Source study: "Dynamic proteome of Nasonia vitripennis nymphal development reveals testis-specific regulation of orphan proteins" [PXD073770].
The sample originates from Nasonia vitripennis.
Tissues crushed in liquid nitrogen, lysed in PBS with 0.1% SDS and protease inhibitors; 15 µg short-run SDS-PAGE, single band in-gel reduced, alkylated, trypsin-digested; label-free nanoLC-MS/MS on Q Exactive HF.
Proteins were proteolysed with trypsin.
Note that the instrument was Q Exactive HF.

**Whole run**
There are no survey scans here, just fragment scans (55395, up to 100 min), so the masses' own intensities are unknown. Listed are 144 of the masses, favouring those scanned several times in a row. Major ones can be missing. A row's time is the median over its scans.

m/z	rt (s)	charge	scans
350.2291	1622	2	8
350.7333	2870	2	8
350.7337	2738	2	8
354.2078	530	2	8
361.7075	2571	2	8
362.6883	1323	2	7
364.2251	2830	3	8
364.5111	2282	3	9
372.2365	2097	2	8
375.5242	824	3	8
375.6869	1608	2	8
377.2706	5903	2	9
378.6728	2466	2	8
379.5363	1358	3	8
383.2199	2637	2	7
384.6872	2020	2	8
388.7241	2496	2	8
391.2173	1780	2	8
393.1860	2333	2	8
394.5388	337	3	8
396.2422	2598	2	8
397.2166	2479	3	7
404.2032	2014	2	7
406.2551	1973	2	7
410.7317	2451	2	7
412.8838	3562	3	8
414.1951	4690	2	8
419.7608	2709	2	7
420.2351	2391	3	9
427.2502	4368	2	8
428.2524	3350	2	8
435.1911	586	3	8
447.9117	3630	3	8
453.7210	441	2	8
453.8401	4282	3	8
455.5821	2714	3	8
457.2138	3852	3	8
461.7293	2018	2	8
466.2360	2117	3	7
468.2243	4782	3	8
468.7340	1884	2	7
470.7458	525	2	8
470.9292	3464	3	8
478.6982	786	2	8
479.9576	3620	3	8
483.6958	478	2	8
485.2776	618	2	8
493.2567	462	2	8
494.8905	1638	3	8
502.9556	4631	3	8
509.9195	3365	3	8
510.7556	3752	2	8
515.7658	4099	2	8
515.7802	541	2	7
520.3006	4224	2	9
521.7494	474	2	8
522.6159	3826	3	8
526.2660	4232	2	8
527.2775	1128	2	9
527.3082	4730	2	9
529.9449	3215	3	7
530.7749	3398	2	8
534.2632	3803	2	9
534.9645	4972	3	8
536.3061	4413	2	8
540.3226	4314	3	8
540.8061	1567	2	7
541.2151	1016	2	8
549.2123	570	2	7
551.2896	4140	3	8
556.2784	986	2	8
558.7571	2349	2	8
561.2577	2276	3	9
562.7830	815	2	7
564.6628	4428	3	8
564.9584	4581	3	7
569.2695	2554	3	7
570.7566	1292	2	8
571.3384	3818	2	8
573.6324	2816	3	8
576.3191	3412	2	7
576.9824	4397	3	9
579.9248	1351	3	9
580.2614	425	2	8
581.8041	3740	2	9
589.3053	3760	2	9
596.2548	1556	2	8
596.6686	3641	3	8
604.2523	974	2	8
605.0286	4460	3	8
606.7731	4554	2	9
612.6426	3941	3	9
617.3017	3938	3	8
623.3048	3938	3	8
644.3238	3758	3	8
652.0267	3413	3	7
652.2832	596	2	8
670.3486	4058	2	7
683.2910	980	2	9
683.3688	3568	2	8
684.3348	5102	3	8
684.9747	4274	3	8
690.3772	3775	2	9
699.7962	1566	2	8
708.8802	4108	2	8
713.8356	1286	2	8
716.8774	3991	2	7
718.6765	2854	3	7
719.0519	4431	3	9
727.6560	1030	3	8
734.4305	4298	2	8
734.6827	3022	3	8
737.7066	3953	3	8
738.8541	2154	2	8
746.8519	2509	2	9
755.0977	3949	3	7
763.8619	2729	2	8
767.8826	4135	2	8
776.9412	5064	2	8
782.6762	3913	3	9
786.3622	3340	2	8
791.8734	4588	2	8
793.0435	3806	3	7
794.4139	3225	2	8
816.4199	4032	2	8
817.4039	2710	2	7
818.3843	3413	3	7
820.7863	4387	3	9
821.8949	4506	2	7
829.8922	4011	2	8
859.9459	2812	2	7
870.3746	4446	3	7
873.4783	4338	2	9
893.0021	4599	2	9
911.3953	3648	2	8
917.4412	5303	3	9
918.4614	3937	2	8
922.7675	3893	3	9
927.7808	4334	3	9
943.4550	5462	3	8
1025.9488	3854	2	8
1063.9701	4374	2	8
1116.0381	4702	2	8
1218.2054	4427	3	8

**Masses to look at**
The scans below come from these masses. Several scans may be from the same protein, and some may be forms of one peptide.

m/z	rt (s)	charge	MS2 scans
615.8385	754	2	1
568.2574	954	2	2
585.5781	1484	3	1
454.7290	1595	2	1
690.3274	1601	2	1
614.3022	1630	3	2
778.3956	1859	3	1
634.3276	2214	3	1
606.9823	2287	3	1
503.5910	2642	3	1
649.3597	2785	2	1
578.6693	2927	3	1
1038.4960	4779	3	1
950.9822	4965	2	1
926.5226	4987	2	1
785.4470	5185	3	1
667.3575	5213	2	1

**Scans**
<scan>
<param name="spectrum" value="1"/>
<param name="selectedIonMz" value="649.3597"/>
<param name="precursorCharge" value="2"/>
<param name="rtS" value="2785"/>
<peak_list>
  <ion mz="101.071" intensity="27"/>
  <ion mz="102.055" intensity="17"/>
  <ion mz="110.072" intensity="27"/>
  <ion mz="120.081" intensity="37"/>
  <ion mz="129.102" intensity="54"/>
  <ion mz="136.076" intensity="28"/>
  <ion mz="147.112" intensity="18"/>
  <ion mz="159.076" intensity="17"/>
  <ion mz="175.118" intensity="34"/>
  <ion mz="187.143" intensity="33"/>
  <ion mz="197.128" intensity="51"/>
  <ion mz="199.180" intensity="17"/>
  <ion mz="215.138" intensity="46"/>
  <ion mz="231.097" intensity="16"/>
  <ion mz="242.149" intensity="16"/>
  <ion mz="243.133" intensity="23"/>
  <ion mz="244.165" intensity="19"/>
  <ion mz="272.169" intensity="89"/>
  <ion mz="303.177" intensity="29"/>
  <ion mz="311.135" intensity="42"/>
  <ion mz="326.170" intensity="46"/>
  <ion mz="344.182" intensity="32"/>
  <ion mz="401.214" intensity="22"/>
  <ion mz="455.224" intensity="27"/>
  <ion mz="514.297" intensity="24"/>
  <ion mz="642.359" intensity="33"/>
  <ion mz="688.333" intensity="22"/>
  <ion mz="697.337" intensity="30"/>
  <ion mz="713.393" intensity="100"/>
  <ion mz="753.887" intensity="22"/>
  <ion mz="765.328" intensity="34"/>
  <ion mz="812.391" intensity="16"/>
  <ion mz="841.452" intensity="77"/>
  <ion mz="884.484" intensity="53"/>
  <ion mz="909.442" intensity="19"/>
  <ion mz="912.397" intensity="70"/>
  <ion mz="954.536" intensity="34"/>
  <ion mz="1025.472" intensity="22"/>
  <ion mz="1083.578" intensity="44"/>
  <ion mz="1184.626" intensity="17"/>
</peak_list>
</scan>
Ions assigned: 175.118 y1; 272.169 y2; 401.214 y3; 514.297 y4; 642.359 y5; 713.393 y6; 841.452 y7; 954.536 y8; 1083.578 y9; 1184.626 y10; 215.138 b2; 344.182 b3; 197.128 b2-H2O; 326.170 b3-H2O; 187.143 a2; 231.097 internal TE; 242.149 internal LQ; 243.133 internal EL; 101.071 Imm-Q; 102.055 Imm-E
Potential peptides:
  ITELQAQIEPR (firm, 99%)
Protein: WD repeat-containing protein 65 (100116509, A0A7M7IR64)

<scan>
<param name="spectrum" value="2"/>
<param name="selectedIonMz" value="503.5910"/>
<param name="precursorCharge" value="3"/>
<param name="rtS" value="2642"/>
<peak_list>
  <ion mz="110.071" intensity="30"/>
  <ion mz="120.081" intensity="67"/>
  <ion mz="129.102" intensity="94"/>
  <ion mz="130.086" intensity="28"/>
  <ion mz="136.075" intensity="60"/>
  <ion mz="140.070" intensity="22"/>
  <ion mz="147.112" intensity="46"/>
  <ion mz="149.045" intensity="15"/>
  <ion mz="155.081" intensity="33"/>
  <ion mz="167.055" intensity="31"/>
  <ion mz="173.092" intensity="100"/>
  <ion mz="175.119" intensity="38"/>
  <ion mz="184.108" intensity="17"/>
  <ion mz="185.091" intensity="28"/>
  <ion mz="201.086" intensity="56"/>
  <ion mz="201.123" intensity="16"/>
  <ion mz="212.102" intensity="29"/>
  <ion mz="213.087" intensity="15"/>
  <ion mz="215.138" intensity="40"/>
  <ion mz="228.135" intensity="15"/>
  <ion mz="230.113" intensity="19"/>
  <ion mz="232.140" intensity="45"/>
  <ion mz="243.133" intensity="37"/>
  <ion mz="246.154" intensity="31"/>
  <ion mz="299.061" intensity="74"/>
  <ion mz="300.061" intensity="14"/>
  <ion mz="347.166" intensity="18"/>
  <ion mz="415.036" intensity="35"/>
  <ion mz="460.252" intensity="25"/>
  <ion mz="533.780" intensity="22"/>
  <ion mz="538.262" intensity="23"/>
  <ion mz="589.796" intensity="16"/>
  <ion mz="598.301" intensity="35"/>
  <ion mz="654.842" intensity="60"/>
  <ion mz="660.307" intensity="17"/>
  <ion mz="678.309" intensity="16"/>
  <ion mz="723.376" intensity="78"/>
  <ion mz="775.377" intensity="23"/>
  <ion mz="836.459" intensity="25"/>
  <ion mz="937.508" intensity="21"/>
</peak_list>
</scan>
Ions assigned: 175.119 y1; 246.154 y2; 538.262 y4; 723.376 y6; 836.459 y7; 937.508 y8; 533.780 y9++; 598.301 y10++; 654.842 y11++; 201.086 b2; 460.252 y8-H2O++; 173.092 a2; 215.138 internal TI; 243.133 internal EL; 136.075 Imm-Y
Potential peptides:
  AELEETIGKYEAR (firm, 99%)
Protein: WD repeat-containing protein 65 (100116509, A0A7M7IR64)

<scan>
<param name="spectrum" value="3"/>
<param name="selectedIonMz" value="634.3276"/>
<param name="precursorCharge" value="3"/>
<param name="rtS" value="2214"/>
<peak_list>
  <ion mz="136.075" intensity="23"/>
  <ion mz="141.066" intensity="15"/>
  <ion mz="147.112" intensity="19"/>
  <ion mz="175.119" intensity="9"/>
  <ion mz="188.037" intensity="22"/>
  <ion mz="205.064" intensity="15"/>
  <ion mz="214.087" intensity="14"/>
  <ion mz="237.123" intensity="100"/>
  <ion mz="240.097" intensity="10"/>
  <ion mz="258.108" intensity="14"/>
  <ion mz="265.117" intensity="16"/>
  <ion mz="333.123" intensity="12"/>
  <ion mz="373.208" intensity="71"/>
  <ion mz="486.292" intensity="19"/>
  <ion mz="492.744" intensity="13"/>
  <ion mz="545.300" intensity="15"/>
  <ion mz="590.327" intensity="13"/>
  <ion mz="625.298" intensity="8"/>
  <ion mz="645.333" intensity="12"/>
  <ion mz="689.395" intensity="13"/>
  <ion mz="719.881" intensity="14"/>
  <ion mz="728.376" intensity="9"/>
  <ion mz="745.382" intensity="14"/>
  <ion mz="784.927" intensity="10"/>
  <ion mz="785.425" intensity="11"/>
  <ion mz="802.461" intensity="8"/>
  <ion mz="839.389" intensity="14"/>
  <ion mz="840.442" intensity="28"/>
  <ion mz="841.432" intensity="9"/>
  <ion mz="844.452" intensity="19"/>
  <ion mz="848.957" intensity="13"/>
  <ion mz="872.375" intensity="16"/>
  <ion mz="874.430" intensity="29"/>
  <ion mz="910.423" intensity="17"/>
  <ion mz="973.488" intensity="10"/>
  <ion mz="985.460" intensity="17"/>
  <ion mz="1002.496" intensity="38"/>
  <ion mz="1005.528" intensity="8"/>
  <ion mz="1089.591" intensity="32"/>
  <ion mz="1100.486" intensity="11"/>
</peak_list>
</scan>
Ions assigned: 147.112 y1; 1089.591 y9; 545.300 y9++; 728.376 y12++; 784.927 y13++; 848.957 y14++; 205.064 b2; 333.123 b3; 840.442 y14-NH3++; 141.066 b2-CH4SO; 785.425 y13++ M+1
Potential peptides:
  GM[Oxidation]QLQTHPNVDKELFK (good, 90%)
Protein: Coatomer subunit delta (A0A7M7G9J5)

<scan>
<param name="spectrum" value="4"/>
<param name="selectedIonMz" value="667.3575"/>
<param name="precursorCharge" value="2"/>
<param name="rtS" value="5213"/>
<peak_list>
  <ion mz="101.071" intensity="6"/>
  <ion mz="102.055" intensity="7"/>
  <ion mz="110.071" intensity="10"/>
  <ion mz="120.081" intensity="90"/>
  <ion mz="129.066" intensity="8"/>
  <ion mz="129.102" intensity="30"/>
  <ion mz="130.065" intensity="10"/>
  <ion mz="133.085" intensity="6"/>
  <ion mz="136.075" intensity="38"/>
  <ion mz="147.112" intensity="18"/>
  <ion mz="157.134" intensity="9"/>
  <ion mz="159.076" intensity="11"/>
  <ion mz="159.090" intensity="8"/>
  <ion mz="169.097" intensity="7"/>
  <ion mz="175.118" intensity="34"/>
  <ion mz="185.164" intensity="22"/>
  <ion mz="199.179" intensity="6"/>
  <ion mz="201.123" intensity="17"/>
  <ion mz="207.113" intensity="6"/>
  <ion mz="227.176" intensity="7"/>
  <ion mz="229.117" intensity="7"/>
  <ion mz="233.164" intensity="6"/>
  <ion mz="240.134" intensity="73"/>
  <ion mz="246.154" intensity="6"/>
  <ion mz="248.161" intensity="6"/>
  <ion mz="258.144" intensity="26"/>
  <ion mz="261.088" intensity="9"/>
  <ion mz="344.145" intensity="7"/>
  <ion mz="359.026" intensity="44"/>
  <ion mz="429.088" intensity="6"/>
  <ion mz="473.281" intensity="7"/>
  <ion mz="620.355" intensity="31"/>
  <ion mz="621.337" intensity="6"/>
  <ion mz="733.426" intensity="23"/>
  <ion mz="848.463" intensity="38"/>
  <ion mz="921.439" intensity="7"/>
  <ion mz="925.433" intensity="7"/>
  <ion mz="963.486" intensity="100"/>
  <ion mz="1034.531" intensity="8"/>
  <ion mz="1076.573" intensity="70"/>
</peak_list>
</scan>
Ions assigned: 175.118 y1; 246.154 y2; 473.281 y4; 620.355 y5; 733.426 y6; 848.463 y7; 963.486 y8; 1076.573 y9; 159.076 b2; 258.144 b3; 240.134 b3-H2O; 201.123 internal ID-CO; 229.117 internal ID; 344.145 internal IDD; 120.081 Imm-F
Potential peptides:
  ASVIDDLFNLAR (firm, 99%)
Protein: Aminopeptidase (A0A7M7Q4H0)

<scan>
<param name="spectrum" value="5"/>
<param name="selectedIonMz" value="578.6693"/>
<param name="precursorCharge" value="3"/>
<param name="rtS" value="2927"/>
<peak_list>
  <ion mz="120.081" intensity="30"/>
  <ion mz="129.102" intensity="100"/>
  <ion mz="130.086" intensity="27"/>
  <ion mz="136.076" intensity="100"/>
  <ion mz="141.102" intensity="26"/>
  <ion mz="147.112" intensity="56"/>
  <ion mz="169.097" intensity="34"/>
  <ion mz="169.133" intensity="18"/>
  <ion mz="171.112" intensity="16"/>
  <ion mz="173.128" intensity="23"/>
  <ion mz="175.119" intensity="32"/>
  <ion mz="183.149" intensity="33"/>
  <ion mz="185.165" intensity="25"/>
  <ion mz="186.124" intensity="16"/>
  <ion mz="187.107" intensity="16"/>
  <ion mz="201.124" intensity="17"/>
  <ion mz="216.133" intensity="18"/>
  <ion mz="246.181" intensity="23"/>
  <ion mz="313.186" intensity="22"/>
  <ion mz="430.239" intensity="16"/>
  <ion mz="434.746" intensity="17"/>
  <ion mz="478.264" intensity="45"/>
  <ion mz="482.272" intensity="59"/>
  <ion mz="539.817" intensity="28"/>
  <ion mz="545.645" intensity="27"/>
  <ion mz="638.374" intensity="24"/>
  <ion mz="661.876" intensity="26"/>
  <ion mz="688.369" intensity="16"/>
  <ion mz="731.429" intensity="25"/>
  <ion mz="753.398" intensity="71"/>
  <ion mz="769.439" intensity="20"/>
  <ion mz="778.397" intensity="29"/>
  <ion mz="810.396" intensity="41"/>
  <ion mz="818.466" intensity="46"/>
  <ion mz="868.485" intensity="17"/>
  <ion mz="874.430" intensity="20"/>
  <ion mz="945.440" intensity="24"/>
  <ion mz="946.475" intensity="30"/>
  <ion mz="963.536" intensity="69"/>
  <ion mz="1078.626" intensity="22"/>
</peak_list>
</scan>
Ions assigned: 147.112 y1; 731.429 y7; 868.485 y8; 434.746 y8++; 1078.626 y10; 539.817 y10++; 661.876 y12++; 769.439 y14++; 545.645 y15+++; 688.369 b13++; 129.102 y1-H2O; 130.086 y1-NH3; 169.133 a2; 313.186 internal PSK; 120.081 Imm-F
Potential peptides:
  VPSKPFPLHTDVGVLK (good, 90%)
Protein: Coatomer subunit delta (A0A7M7G9J5)

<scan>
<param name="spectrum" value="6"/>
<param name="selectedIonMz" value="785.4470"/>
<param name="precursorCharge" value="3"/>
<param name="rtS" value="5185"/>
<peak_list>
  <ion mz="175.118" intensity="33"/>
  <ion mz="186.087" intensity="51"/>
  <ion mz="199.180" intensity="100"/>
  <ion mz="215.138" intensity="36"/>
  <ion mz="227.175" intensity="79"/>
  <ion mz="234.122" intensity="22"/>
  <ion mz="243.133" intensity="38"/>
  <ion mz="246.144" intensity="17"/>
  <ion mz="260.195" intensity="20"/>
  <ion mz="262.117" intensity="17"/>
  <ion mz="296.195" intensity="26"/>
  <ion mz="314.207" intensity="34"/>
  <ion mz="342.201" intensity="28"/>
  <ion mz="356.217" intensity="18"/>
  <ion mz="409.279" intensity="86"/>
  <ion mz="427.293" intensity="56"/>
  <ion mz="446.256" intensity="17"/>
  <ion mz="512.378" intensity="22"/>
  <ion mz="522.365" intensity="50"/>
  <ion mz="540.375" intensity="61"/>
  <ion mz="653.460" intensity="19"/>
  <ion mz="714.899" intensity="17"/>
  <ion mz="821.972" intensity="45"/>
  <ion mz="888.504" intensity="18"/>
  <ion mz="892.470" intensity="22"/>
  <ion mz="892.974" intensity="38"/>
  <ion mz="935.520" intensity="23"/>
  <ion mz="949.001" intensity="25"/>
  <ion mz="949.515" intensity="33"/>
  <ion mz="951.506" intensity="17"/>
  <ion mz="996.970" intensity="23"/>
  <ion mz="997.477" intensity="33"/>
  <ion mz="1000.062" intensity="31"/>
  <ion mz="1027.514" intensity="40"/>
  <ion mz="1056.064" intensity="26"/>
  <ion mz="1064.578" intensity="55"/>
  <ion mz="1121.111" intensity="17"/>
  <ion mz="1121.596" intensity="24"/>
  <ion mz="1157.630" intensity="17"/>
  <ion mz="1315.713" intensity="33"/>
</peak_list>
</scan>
Ions assigned: 260.195 y2; 1315.713 y11; 714.899 y12++; 821.972 y14++; 935.520 y16++; 1000.062 y17++; 1064.578 y18++; 1121.111 y19++; 227.175 b2; 356.217 b3; 1056.064 y18-NH3++; 199.180 a2
Potential peptides:
  ILEENITLLTELNALREELK (good, 90%)
Protein: WD repeat-containing protein 65 (100116509, A0A7M7IR64)

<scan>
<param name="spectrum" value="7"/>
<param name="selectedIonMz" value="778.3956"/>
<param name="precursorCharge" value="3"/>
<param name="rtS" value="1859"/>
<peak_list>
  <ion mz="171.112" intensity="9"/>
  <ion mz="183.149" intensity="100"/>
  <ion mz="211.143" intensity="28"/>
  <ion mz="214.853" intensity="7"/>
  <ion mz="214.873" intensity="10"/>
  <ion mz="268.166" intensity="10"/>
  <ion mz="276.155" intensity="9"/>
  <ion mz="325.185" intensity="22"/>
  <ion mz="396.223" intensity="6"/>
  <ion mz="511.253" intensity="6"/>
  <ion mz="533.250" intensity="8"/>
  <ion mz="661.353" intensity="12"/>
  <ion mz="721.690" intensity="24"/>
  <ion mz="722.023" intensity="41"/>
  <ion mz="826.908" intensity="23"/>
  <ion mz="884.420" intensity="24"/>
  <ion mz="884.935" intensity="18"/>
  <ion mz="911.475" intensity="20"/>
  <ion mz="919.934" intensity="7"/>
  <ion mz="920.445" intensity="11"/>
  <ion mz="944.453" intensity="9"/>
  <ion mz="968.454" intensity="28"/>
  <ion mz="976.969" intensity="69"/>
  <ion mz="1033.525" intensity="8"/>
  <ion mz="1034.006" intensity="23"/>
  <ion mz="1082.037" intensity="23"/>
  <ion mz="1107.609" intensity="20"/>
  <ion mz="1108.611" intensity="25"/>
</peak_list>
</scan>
Ions assigned: 276.155 y2; 533.250 y4; 661.353 y5; 1107.609 y9; 826.908 y14++; 884.420 y15++; 919.934 y16++; 976.969 y17++; 1033.525 y18++; 1082.037 y19++; 721.690 y19+++; 171.112 b2; 268.166 b3; 968.454 y17-NH3++; 183.149 internal PI-CO; 211.143 internal PI; 325.185 internal PIN; 396.223 internal APIN; 511.253 internal PINAD; 722.023 y19+++ M+1; 1108.611 y9 M+1
Potential peptides:
  VAPINADSTNNEPVHLKQEEK (firm, 99%)
Protein: Coatomer subunit delta (A0A7M7G9J5)

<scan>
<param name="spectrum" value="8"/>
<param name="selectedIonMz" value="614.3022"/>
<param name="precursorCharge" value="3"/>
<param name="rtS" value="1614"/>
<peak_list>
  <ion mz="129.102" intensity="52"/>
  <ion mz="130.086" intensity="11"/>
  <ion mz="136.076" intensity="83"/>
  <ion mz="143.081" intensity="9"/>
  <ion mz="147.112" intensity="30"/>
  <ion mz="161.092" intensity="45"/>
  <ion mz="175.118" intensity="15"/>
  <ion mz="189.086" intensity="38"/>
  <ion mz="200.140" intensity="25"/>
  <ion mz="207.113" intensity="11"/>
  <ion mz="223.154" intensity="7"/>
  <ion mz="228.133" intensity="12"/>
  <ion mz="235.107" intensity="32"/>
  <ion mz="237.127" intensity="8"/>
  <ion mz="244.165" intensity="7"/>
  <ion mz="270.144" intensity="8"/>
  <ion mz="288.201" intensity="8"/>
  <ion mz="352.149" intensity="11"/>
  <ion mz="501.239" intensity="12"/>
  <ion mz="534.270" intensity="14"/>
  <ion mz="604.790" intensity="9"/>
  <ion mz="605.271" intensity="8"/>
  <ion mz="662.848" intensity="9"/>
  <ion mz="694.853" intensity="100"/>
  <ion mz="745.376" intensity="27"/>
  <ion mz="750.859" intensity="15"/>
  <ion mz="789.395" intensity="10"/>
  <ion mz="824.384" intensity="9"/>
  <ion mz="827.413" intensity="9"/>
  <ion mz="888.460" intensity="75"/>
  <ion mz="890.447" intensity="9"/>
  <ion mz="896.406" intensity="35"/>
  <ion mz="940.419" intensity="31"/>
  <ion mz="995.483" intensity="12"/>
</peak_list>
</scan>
Ions assigned: 147.112 y1; 534.270 y6; 888.460 y10; 694.853 y14++; 745.376 y15++; 189.086 b2; 352.149 b3; 129.102 y1-H2O; 130.086 y1-NH3; 161.092 a2; 228.133 internal VGA; 136.076 Imm-Y
Potential peptides:
  TSYTPM[Oxidation]QKPASVGAGAMK (good, 90%)
Protein: Coatomer subunit delta (A0A7M7G9J5)

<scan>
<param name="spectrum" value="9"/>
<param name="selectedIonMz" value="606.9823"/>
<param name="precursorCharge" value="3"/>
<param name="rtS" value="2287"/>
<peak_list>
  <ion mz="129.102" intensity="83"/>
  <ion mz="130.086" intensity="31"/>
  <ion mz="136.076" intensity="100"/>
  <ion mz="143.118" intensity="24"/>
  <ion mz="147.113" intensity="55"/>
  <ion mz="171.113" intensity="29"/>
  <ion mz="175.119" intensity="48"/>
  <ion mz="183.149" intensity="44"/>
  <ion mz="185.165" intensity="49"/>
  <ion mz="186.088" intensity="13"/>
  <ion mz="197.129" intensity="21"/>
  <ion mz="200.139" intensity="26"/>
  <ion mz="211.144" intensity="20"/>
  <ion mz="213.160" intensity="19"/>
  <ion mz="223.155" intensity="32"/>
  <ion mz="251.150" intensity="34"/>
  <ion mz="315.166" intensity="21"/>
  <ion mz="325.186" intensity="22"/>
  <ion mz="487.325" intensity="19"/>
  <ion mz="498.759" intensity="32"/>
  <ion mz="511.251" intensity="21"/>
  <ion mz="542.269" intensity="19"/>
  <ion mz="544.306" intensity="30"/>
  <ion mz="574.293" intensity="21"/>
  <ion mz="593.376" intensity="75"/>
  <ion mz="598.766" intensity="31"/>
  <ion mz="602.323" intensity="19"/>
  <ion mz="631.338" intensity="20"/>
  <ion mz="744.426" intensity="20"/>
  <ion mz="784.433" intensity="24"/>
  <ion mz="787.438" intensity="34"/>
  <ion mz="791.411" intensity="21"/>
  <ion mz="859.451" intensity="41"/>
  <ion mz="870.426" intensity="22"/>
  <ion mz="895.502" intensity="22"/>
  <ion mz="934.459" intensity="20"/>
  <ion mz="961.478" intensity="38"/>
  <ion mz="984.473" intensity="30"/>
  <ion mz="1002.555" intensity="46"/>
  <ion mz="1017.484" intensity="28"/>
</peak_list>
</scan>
Relative to scan 7, this peptide measures about 514.24 Da lighter. Shared peaks include scan 7's b2. Moved by the same mass: scan 7's y5 to 147.113 (y1 here), y9 to 593.376 (y5 here).
Ions assigned: 147.113 y1; 593.376 y5; 171.113 b2; 129.102 y1-H2O; 130.086 y1-NH3; 143.118 a2
Potential peptides:
  VAPINADSTNNEPVHLK (tentative, 60%)
Protein: Coatomer subunit delta (A0A7M7G9J5), if the peptide is right

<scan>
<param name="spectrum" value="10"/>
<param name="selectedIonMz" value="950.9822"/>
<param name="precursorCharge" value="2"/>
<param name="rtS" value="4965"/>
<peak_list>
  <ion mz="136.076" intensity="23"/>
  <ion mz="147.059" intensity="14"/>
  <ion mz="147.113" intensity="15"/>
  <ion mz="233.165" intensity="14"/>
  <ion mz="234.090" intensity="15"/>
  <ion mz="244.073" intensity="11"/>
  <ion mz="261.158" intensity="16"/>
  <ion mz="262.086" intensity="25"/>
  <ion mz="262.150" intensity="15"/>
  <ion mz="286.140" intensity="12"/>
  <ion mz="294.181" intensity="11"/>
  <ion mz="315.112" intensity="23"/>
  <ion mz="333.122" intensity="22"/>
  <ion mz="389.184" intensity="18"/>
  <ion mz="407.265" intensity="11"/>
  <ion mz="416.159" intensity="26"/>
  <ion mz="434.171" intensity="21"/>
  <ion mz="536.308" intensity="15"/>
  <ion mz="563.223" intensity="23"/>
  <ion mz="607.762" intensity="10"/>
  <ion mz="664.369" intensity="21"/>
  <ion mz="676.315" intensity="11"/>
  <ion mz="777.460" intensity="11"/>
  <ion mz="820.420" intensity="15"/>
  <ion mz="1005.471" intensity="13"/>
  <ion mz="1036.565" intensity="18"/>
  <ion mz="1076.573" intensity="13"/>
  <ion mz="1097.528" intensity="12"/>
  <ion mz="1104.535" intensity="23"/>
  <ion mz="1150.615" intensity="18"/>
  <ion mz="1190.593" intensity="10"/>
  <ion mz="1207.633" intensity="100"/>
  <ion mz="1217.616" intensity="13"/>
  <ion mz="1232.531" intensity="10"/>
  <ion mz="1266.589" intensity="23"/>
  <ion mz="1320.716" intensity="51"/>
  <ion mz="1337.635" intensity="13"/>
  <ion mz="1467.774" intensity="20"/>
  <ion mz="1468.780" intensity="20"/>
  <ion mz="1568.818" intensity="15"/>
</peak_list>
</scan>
Ions assigned: 147.113 y1; 294.181 y2; 407.265 y3; 536.308 y4; 333.122 b3; 315.112 b3-H2O
Potential peptides:
  GM[Oxidation]QLQTHPNVDKELFK (good, 90%)
Protein: Coatomer subunit delta (A0A7M7G9J5)

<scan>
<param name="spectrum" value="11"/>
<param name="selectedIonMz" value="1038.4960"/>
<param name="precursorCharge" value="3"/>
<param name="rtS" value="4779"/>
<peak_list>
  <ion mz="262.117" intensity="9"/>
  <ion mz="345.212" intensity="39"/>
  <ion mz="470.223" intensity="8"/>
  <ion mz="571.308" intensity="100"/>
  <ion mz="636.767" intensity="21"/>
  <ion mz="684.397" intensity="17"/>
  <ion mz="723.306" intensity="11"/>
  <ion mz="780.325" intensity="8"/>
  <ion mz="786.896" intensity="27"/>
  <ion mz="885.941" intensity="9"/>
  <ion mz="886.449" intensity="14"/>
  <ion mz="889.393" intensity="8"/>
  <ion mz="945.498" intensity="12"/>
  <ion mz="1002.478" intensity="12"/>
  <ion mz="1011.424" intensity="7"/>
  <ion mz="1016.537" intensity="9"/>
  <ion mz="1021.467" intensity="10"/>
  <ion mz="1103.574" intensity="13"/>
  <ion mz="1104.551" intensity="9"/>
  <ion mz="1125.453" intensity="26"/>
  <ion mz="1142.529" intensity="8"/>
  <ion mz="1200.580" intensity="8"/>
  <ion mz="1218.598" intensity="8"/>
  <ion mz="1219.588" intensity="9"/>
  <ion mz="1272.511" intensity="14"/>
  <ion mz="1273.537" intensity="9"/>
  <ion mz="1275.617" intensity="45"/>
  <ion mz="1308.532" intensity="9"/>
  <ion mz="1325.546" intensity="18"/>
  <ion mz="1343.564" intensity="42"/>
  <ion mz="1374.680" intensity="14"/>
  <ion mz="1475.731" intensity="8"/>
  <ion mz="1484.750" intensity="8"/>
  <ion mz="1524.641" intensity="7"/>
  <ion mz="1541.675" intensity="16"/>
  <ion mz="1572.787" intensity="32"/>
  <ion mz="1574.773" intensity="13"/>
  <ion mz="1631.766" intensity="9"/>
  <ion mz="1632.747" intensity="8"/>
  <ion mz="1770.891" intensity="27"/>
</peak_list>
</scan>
Ions assigned: 345.212 y3; 571.308 y5; 684.397 y6; 945.498 y8; 1016.537 y9; 1103.574 y10; 1218.598 y11; 1275.617 y12; 1374.680 y13; 1475.731 y14; 1572.787 y15; 786.896 y15++; 1770.891 y17; 885.941 y17++; 723.306 b8; 780.325 b9; 1011.424 b12; 1125.453 b13; 1272.511 b14; 1343.564 b15; 1541.675 b17; 1200.580 y11-H2O; 1325.546 b15-H2O; 1524.641 b17-NH3; 262.117 internal NF; 470.223 internal PTVGD; 886.449 y17++ M+1
Potential peptides:
  SPGFGGGYGSGSNFAPTPTVGDSANFIPEPTK (good, 90%)
Protein: Coatomer subunit delta (A0A7M7G9J5)

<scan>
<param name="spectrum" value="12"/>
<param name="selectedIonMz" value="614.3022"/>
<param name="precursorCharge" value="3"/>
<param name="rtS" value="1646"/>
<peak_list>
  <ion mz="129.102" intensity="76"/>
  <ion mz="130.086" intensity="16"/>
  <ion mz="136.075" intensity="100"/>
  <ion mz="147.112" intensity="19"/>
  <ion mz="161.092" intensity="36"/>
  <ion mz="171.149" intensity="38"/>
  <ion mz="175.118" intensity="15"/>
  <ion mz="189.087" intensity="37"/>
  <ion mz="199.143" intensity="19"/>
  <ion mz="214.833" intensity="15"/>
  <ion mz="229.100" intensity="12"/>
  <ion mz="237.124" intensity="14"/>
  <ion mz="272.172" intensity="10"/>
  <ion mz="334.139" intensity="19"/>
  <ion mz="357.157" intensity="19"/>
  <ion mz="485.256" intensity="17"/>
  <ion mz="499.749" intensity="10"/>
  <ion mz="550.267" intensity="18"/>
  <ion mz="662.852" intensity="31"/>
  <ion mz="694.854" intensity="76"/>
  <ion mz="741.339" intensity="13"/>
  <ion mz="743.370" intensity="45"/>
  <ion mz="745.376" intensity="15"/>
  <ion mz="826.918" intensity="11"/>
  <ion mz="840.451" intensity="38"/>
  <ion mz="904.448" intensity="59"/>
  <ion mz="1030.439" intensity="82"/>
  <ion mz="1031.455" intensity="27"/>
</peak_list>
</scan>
The same precursor as scan 8. A modification may sit on another residue here, which would move the fragments between the two sites. Shared peaks include that scan's b2, y1, y14++ and y15++.
Ions assigned: 147.112 y1; 550.267 y6; 904.448 y10; 694.854 y14++; 745.376 y15++; 826.918 y16++; 189.087 b2; 129.102 y1-H2O; 130.086 y1-NH3; 840.451 y10-CH4SO; 662.852 y14-CH4SO++; 334.139 b3-H2O; 161.092 a2; 229.100 internal PM; 357.157 internal PMQ; 485.256 internal PMQK; 136.075 Imm-Y
Potential peptides:
  TSYTPMQKPASVGAGAM[Oxidation]K (good, 90%)
Protein: Coatomer subunit delta (A0A7M7G9J5)

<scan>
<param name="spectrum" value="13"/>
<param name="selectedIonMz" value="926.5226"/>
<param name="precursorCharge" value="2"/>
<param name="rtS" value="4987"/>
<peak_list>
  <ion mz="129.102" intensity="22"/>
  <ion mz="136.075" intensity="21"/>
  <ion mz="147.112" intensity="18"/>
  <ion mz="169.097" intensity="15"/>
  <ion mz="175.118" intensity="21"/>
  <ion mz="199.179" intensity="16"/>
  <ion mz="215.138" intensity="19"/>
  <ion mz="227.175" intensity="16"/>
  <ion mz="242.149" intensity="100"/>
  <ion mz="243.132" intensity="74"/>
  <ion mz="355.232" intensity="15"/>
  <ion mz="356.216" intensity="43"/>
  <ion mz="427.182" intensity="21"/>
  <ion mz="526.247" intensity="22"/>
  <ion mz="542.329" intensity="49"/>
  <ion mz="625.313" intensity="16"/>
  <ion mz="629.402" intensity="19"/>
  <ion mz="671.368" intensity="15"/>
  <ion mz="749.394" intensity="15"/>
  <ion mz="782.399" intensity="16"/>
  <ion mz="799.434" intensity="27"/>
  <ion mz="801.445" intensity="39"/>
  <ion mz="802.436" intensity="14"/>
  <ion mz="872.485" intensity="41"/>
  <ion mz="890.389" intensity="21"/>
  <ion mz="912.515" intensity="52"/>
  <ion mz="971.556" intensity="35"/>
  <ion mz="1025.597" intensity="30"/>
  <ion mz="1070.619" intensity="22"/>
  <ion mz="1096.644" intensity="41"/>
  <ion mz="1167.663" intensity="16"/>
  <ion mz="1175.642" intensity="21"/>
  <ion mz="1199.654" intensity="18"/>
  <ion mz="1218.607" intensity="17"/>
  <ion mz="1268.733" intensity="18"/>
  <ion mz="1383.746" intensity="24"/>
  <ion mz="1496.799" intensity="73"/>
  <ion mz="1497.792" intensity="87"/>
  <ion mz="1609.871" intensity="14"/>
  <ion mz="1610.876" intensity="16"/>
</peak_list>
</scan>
Ions assigned: 147.112 y1; 542.329 y5; 671.368 y6; 799.434 y7; 912.515 y8; 1025.597 y9; 1096.644 y10; 1167.663 y11; 1268.733 y12; 1383.746 y13; 243.132 b2; 356.216 b3; 129.102 y1-H2O; 782.399 y7-NH3; 215.138 a2; 355.232 internal LIQ
Potential peptides:
  IELLDTAALIQEPNALK (firm, 99%)
Protein: WD repeat-containing protein 65 (100116509, A0A7M7IR64)

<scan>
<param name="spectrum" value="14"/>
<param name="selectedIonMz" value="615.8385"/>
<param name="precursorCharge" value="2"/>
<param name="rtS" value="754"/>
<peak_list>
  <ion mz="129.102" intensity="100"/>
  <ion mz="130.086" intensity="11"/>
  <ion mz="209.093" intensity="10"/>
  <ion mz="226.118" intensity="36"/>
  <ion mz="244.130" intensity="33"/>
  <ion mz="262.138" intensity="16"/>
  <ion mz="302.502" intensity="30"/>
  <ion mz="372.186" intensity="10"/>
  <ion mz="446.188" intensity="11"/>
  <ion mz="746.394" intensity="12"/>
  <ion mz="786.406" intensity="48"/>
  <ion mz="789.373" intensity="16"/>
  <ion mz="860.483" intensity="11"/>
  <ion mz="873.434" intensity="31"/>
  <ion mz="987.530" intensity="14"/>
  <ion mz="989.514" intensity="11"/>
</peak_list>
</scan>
Ions assigned: 262.138 y2; 746.394 y6; 987.530 y8; 244.130 b2; 372.186 b3; 129.102 y1-H2O; 130.086 y1-NH3; 226.118 b2-H2O
Potential peptides:
  DKQINELKDK (good, 90%)
Protein: WD repeat-containing protein 65 (100116509, A0A7M7IR64)

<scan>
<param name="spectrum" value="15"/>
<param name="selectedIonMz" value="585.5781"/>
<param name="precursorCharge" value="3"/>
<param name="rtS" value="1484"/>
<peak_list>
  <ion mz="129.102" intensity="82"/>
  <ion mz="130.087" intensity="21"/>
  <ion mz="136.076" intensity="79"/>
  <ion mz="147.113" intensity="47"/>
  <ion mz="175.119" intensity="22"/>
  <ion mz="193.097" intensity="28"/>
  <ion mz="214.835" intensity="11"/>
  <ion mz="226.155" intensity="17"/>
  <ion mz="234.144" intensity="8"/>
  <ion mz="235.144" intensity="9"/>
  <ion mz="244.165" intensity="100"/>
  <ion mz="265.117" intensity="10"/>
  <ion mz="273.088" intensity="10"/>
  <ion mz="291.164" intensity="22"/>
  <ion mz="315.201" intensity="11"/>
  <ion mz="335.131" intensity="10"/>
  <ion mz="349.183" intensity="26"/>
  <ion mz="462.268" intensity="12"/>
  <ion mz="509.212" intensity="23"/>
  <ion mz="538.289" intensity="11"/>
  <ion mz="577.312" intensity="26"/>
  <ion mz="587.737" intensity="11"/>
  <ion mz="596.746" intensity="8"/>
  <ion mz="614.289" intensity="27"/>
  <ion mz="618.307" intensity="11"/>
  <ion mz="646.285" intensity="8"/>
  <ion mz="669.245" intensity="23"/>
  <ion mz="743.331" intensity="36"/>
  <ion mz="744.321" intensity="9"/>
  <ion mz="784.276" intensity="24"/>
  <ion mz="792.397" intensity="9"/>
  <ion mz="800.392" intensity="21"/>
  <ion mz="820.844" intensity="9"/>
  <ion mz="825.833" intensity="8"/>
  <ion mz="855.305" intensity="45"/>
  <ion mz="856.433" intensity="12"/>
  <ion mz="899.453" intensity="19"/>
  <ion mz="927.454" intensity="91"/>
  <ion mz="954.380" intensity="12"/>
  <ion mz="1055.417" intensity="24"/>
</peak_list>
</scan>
Ions assigned: 175.119 y1; 349.183 y3; 509.212 y4; 669.245 y5; 784.276 y6; 855.305 y7; 954.380 y8; 1055.417 y9; 596.746 y10++; 646.285 y11++; 820.844 y14++; 335.131 b3; 587.737 y10-H2O++; 136.076 Imm-Y
Potential peptides:
  NGYEVHTVADC[Carbamidomethyl]C[Carbamidomethyl]SSR (firm, 99%)
Protein: Isochorismatase domain-containing protein 1 (100120339, A0A7M7IQP9)
Probable second peptide in the scan: NRDIDEIAPK (2+, m/z 585.81): 147.113 y1; 244.165 y2; 315.201 y3; 614.289 b5; 743.331 b6; 927.454 b8

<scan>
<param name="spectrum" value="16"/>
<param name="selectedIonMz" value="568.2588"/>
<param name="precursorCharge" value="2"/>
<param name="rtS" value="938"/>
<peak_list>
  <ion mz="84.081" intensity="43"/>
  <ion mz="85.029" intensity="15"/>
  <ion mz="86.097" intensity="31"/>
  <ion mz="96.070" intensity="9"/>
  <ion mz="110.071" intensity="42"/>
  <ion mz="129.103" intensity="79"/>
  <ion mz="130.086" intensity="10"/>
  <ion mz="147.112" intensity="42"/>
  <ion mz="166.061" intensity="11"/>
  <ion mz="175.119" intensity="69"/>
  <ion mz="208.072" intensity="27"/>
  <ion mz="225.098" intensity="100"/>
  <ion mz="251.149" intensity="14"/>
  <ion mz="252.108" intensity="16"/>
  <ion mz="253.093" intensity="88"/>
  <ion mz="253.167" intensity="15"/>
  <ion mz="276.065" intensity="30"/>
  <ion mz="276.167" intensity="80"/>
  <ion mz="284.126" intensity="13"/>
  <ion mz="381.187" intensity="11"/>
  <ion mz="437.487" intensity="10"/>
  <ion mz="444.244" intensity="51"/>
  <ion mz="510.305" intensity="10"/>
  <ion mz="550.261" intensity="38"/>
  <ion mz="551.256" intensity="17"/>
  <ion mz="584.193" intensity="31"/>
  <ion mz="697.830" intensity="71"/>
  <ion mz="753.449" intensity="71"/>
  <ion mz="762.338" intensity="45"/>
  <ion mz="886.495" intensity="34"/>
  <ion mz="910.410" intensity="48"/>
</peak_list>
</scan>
Ions assigned: 147.112 y1; 551.256 y5; 910.410 y8; 225.098 b2; 129.103 y1-H2O; 130.086 y1-NH3; 84.081 Imm-K-NH3; 110.071 Imm-H
Potential peptides:
  SHPDFSDTTK at M+1 (fair, 70%)
Protein: Aminopeptidase (A0A7M7Q4H0), if the peptide is right

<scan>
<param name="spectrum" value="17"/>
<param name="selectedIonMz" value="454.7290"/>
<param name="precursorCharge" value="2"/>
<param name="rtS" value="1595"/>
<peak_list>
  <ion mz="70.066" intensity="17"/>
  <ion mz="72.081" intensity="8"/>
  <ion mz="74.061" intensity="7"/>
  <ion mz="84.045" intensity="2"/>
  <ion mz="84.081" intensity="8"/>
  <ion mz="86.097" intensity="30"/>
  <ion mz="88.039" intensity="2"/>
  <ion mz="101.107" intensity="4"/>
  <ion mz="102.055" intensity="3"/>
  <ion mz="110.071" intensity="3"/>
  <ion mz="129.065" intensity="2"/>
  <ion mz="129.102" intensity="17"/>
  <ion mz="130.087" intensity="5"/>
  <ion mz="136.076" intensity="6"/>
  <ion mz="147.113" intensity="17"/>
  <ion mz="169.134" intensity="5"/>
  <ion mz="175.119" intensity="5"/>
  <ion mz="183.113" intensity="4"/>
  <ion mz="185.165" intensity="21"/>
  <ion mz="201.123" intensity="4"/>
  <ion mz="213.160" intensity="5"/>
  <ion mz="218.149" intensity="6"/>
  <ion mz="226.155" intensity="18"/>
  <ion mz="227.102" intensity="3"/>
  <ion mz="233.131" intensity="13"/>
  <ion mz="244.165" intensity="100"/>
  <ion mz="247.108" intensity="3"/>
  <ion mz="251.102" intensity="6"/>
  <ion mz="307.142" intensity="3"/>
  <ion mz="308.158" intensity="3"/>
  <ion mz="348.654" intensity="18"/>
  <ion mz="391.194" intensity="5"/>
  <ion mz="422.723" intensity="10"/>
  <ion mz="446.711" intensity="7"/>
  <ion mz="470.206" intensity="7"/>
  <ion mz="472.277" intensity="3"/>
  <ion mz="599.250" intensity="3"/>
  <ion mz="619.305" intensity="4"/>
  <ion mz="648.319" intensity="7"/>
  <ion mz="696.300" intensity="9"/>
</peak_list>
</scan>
Ions assigned: 147.113 y1; 307.142 y2; 470.206 y3; 599.250 y4; 696.300 y5; 348.654 y5++; 213.160 b2; 129.102 y1-H2O; 130.087 y1-NH3; 185.165 a2; 70.066 Imm-P; 72.081 Imm-V; 84.045 Imm-E-H2O; 84.081 Imm-K-NH3; 86.097 Imm-L/I; 101.107 Imm-K; 102.055 Imm-E; 136.076 Imm-Y
Potential peptides:
  VIPEYC[Carbamidomethyl]K (firm, 99%)
Protein: Coatomer subunit delta (A0A7M7G9J5)

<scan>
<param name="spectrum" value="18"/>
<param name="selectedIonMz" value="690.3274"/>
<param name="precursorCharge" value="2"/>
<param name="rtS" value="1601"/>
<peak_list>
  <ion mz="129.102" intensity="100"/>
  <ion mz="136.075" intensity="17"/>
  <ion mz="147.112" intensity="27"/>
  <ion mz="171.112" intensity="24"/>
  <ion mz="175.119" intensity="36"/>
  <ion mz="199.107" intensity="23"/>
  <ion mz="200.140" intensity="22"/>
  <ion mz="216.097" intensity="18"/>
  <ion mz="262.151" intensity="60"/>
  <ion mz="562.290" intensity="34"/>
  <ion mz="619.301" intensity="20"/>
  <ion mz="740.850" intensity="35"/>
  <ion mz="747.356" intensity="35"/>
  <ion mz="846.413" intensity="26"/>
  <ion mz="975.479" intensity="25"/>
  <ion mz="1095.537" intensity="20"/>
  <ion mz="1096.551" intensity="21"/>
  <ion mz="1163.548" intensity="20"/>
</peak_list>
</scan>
Ions assigned: 175.119 y1; 262.151 y2; 619.301 y5; 747.356 y6; 975.479 y8; 1163.548 y10; 216.097 b2
Potential peptides:
  TNSTEVQEIDSR at M+1 (firm, 99%)
Protein: Uncharacterized protein (A0A7M7T903)

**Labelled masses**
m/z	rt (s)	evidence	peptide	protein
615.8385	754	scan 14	DKQINELKDK	WD repeat-containing protein 65 (A0A7M7IR64)
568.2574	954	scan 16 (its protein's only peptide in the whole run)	SHPDFSDTTK at M+1 (uncertain)	Aminopeptidase (A0A7M7Q4H0), if the peptide is right (rests on one peptide)
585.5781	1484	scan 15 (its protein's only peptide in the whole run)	NGYEVHTVADC[Carbamidomethyl]C[Carbamidomethyl]SSR	Isochorismatase domain-containing protein 1 (A0A7M7IQP9) (rests on one peptide)
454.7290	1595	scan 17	VIPEYC[Carbamidomethyl]K	Coatomer subunit delta (A0A7M7G9J5)
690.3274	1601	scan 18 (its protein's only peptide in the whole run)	TNSTEVQEIDSR at M+1	Uncharacterized protein (A0A7M7T903) (rests on one peptide)
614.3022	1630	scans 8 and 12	TSYTPM[Oxidation]QKPASVGAGAMK	Coatomer subunit delta (A0A7M7G9J5)
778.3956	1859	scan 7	VAPINADSTNNEPVHLKQEEK	Coatomer subunit delta (A0A7M7G9J5)
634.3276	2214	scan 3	GM[Oxidation]QLQTHPNVDKELFK	Coatomer subunit delta (A0A7M7G9J5)
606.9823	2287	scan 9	VAPINADSTNNEPVHLK (uncertain)	Coatomer subunit delta (A0A7M7G9J5), if the peptide is right
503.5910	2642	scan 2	AELEETIGKYEAR	WD repeat-containing protein 65 (A0A7M7IR64)
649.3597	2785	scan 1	ITELQAQIEPR	WD repeat-containing protein 65 (A0A7M7IR64)
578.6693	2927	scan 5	VPSKPFPLHTDVGVLK	Coatomer subunit delta (A0A7M7G9J5)
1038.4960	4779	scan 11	SPGFGGGYGSGSNFAPTPTVGDSANFIPEPTK	Coatomer subunit delta (A0A7M7G9J5)
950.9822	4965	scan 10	GM[Oxidation]QLQTHPNVDKELFK	Coatomer subunit delta (A0A7M7G9J5)
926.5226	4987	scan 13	IELLDTAALIQEPNALK	WD repeat-containing protein 65 (A0A7M7IR64)
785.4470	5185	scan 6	ILEENITLLTELNALREELK	WD repeat-containing protein 65 (A0A7M7IR64)
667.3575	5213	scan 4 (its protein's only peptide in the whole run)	ASVIDDLFNLAR	Aminopeptidase (A0A7M7Q4H0) (rests on one peptide)

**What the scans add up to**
- Scans 1, 2, 6, 13 and 14: 5 peptides of WD repeat-containing protein 65 (100116509, A0A7M7IR64). These scans cover residues 803-815, 961-981, 1036-1052 and 1115-1134 of its 1212 residues.
- Scans 3, 5, 7, 8, 10, 11, 12 and 17: 6 peptides of Coatomer subunit delta (A0A7M7G9J5). These scans cover residues 89-95, 182-231, 266-286, 329-344 and 353-368 of its 517 residues. Scan 9 may belong here too.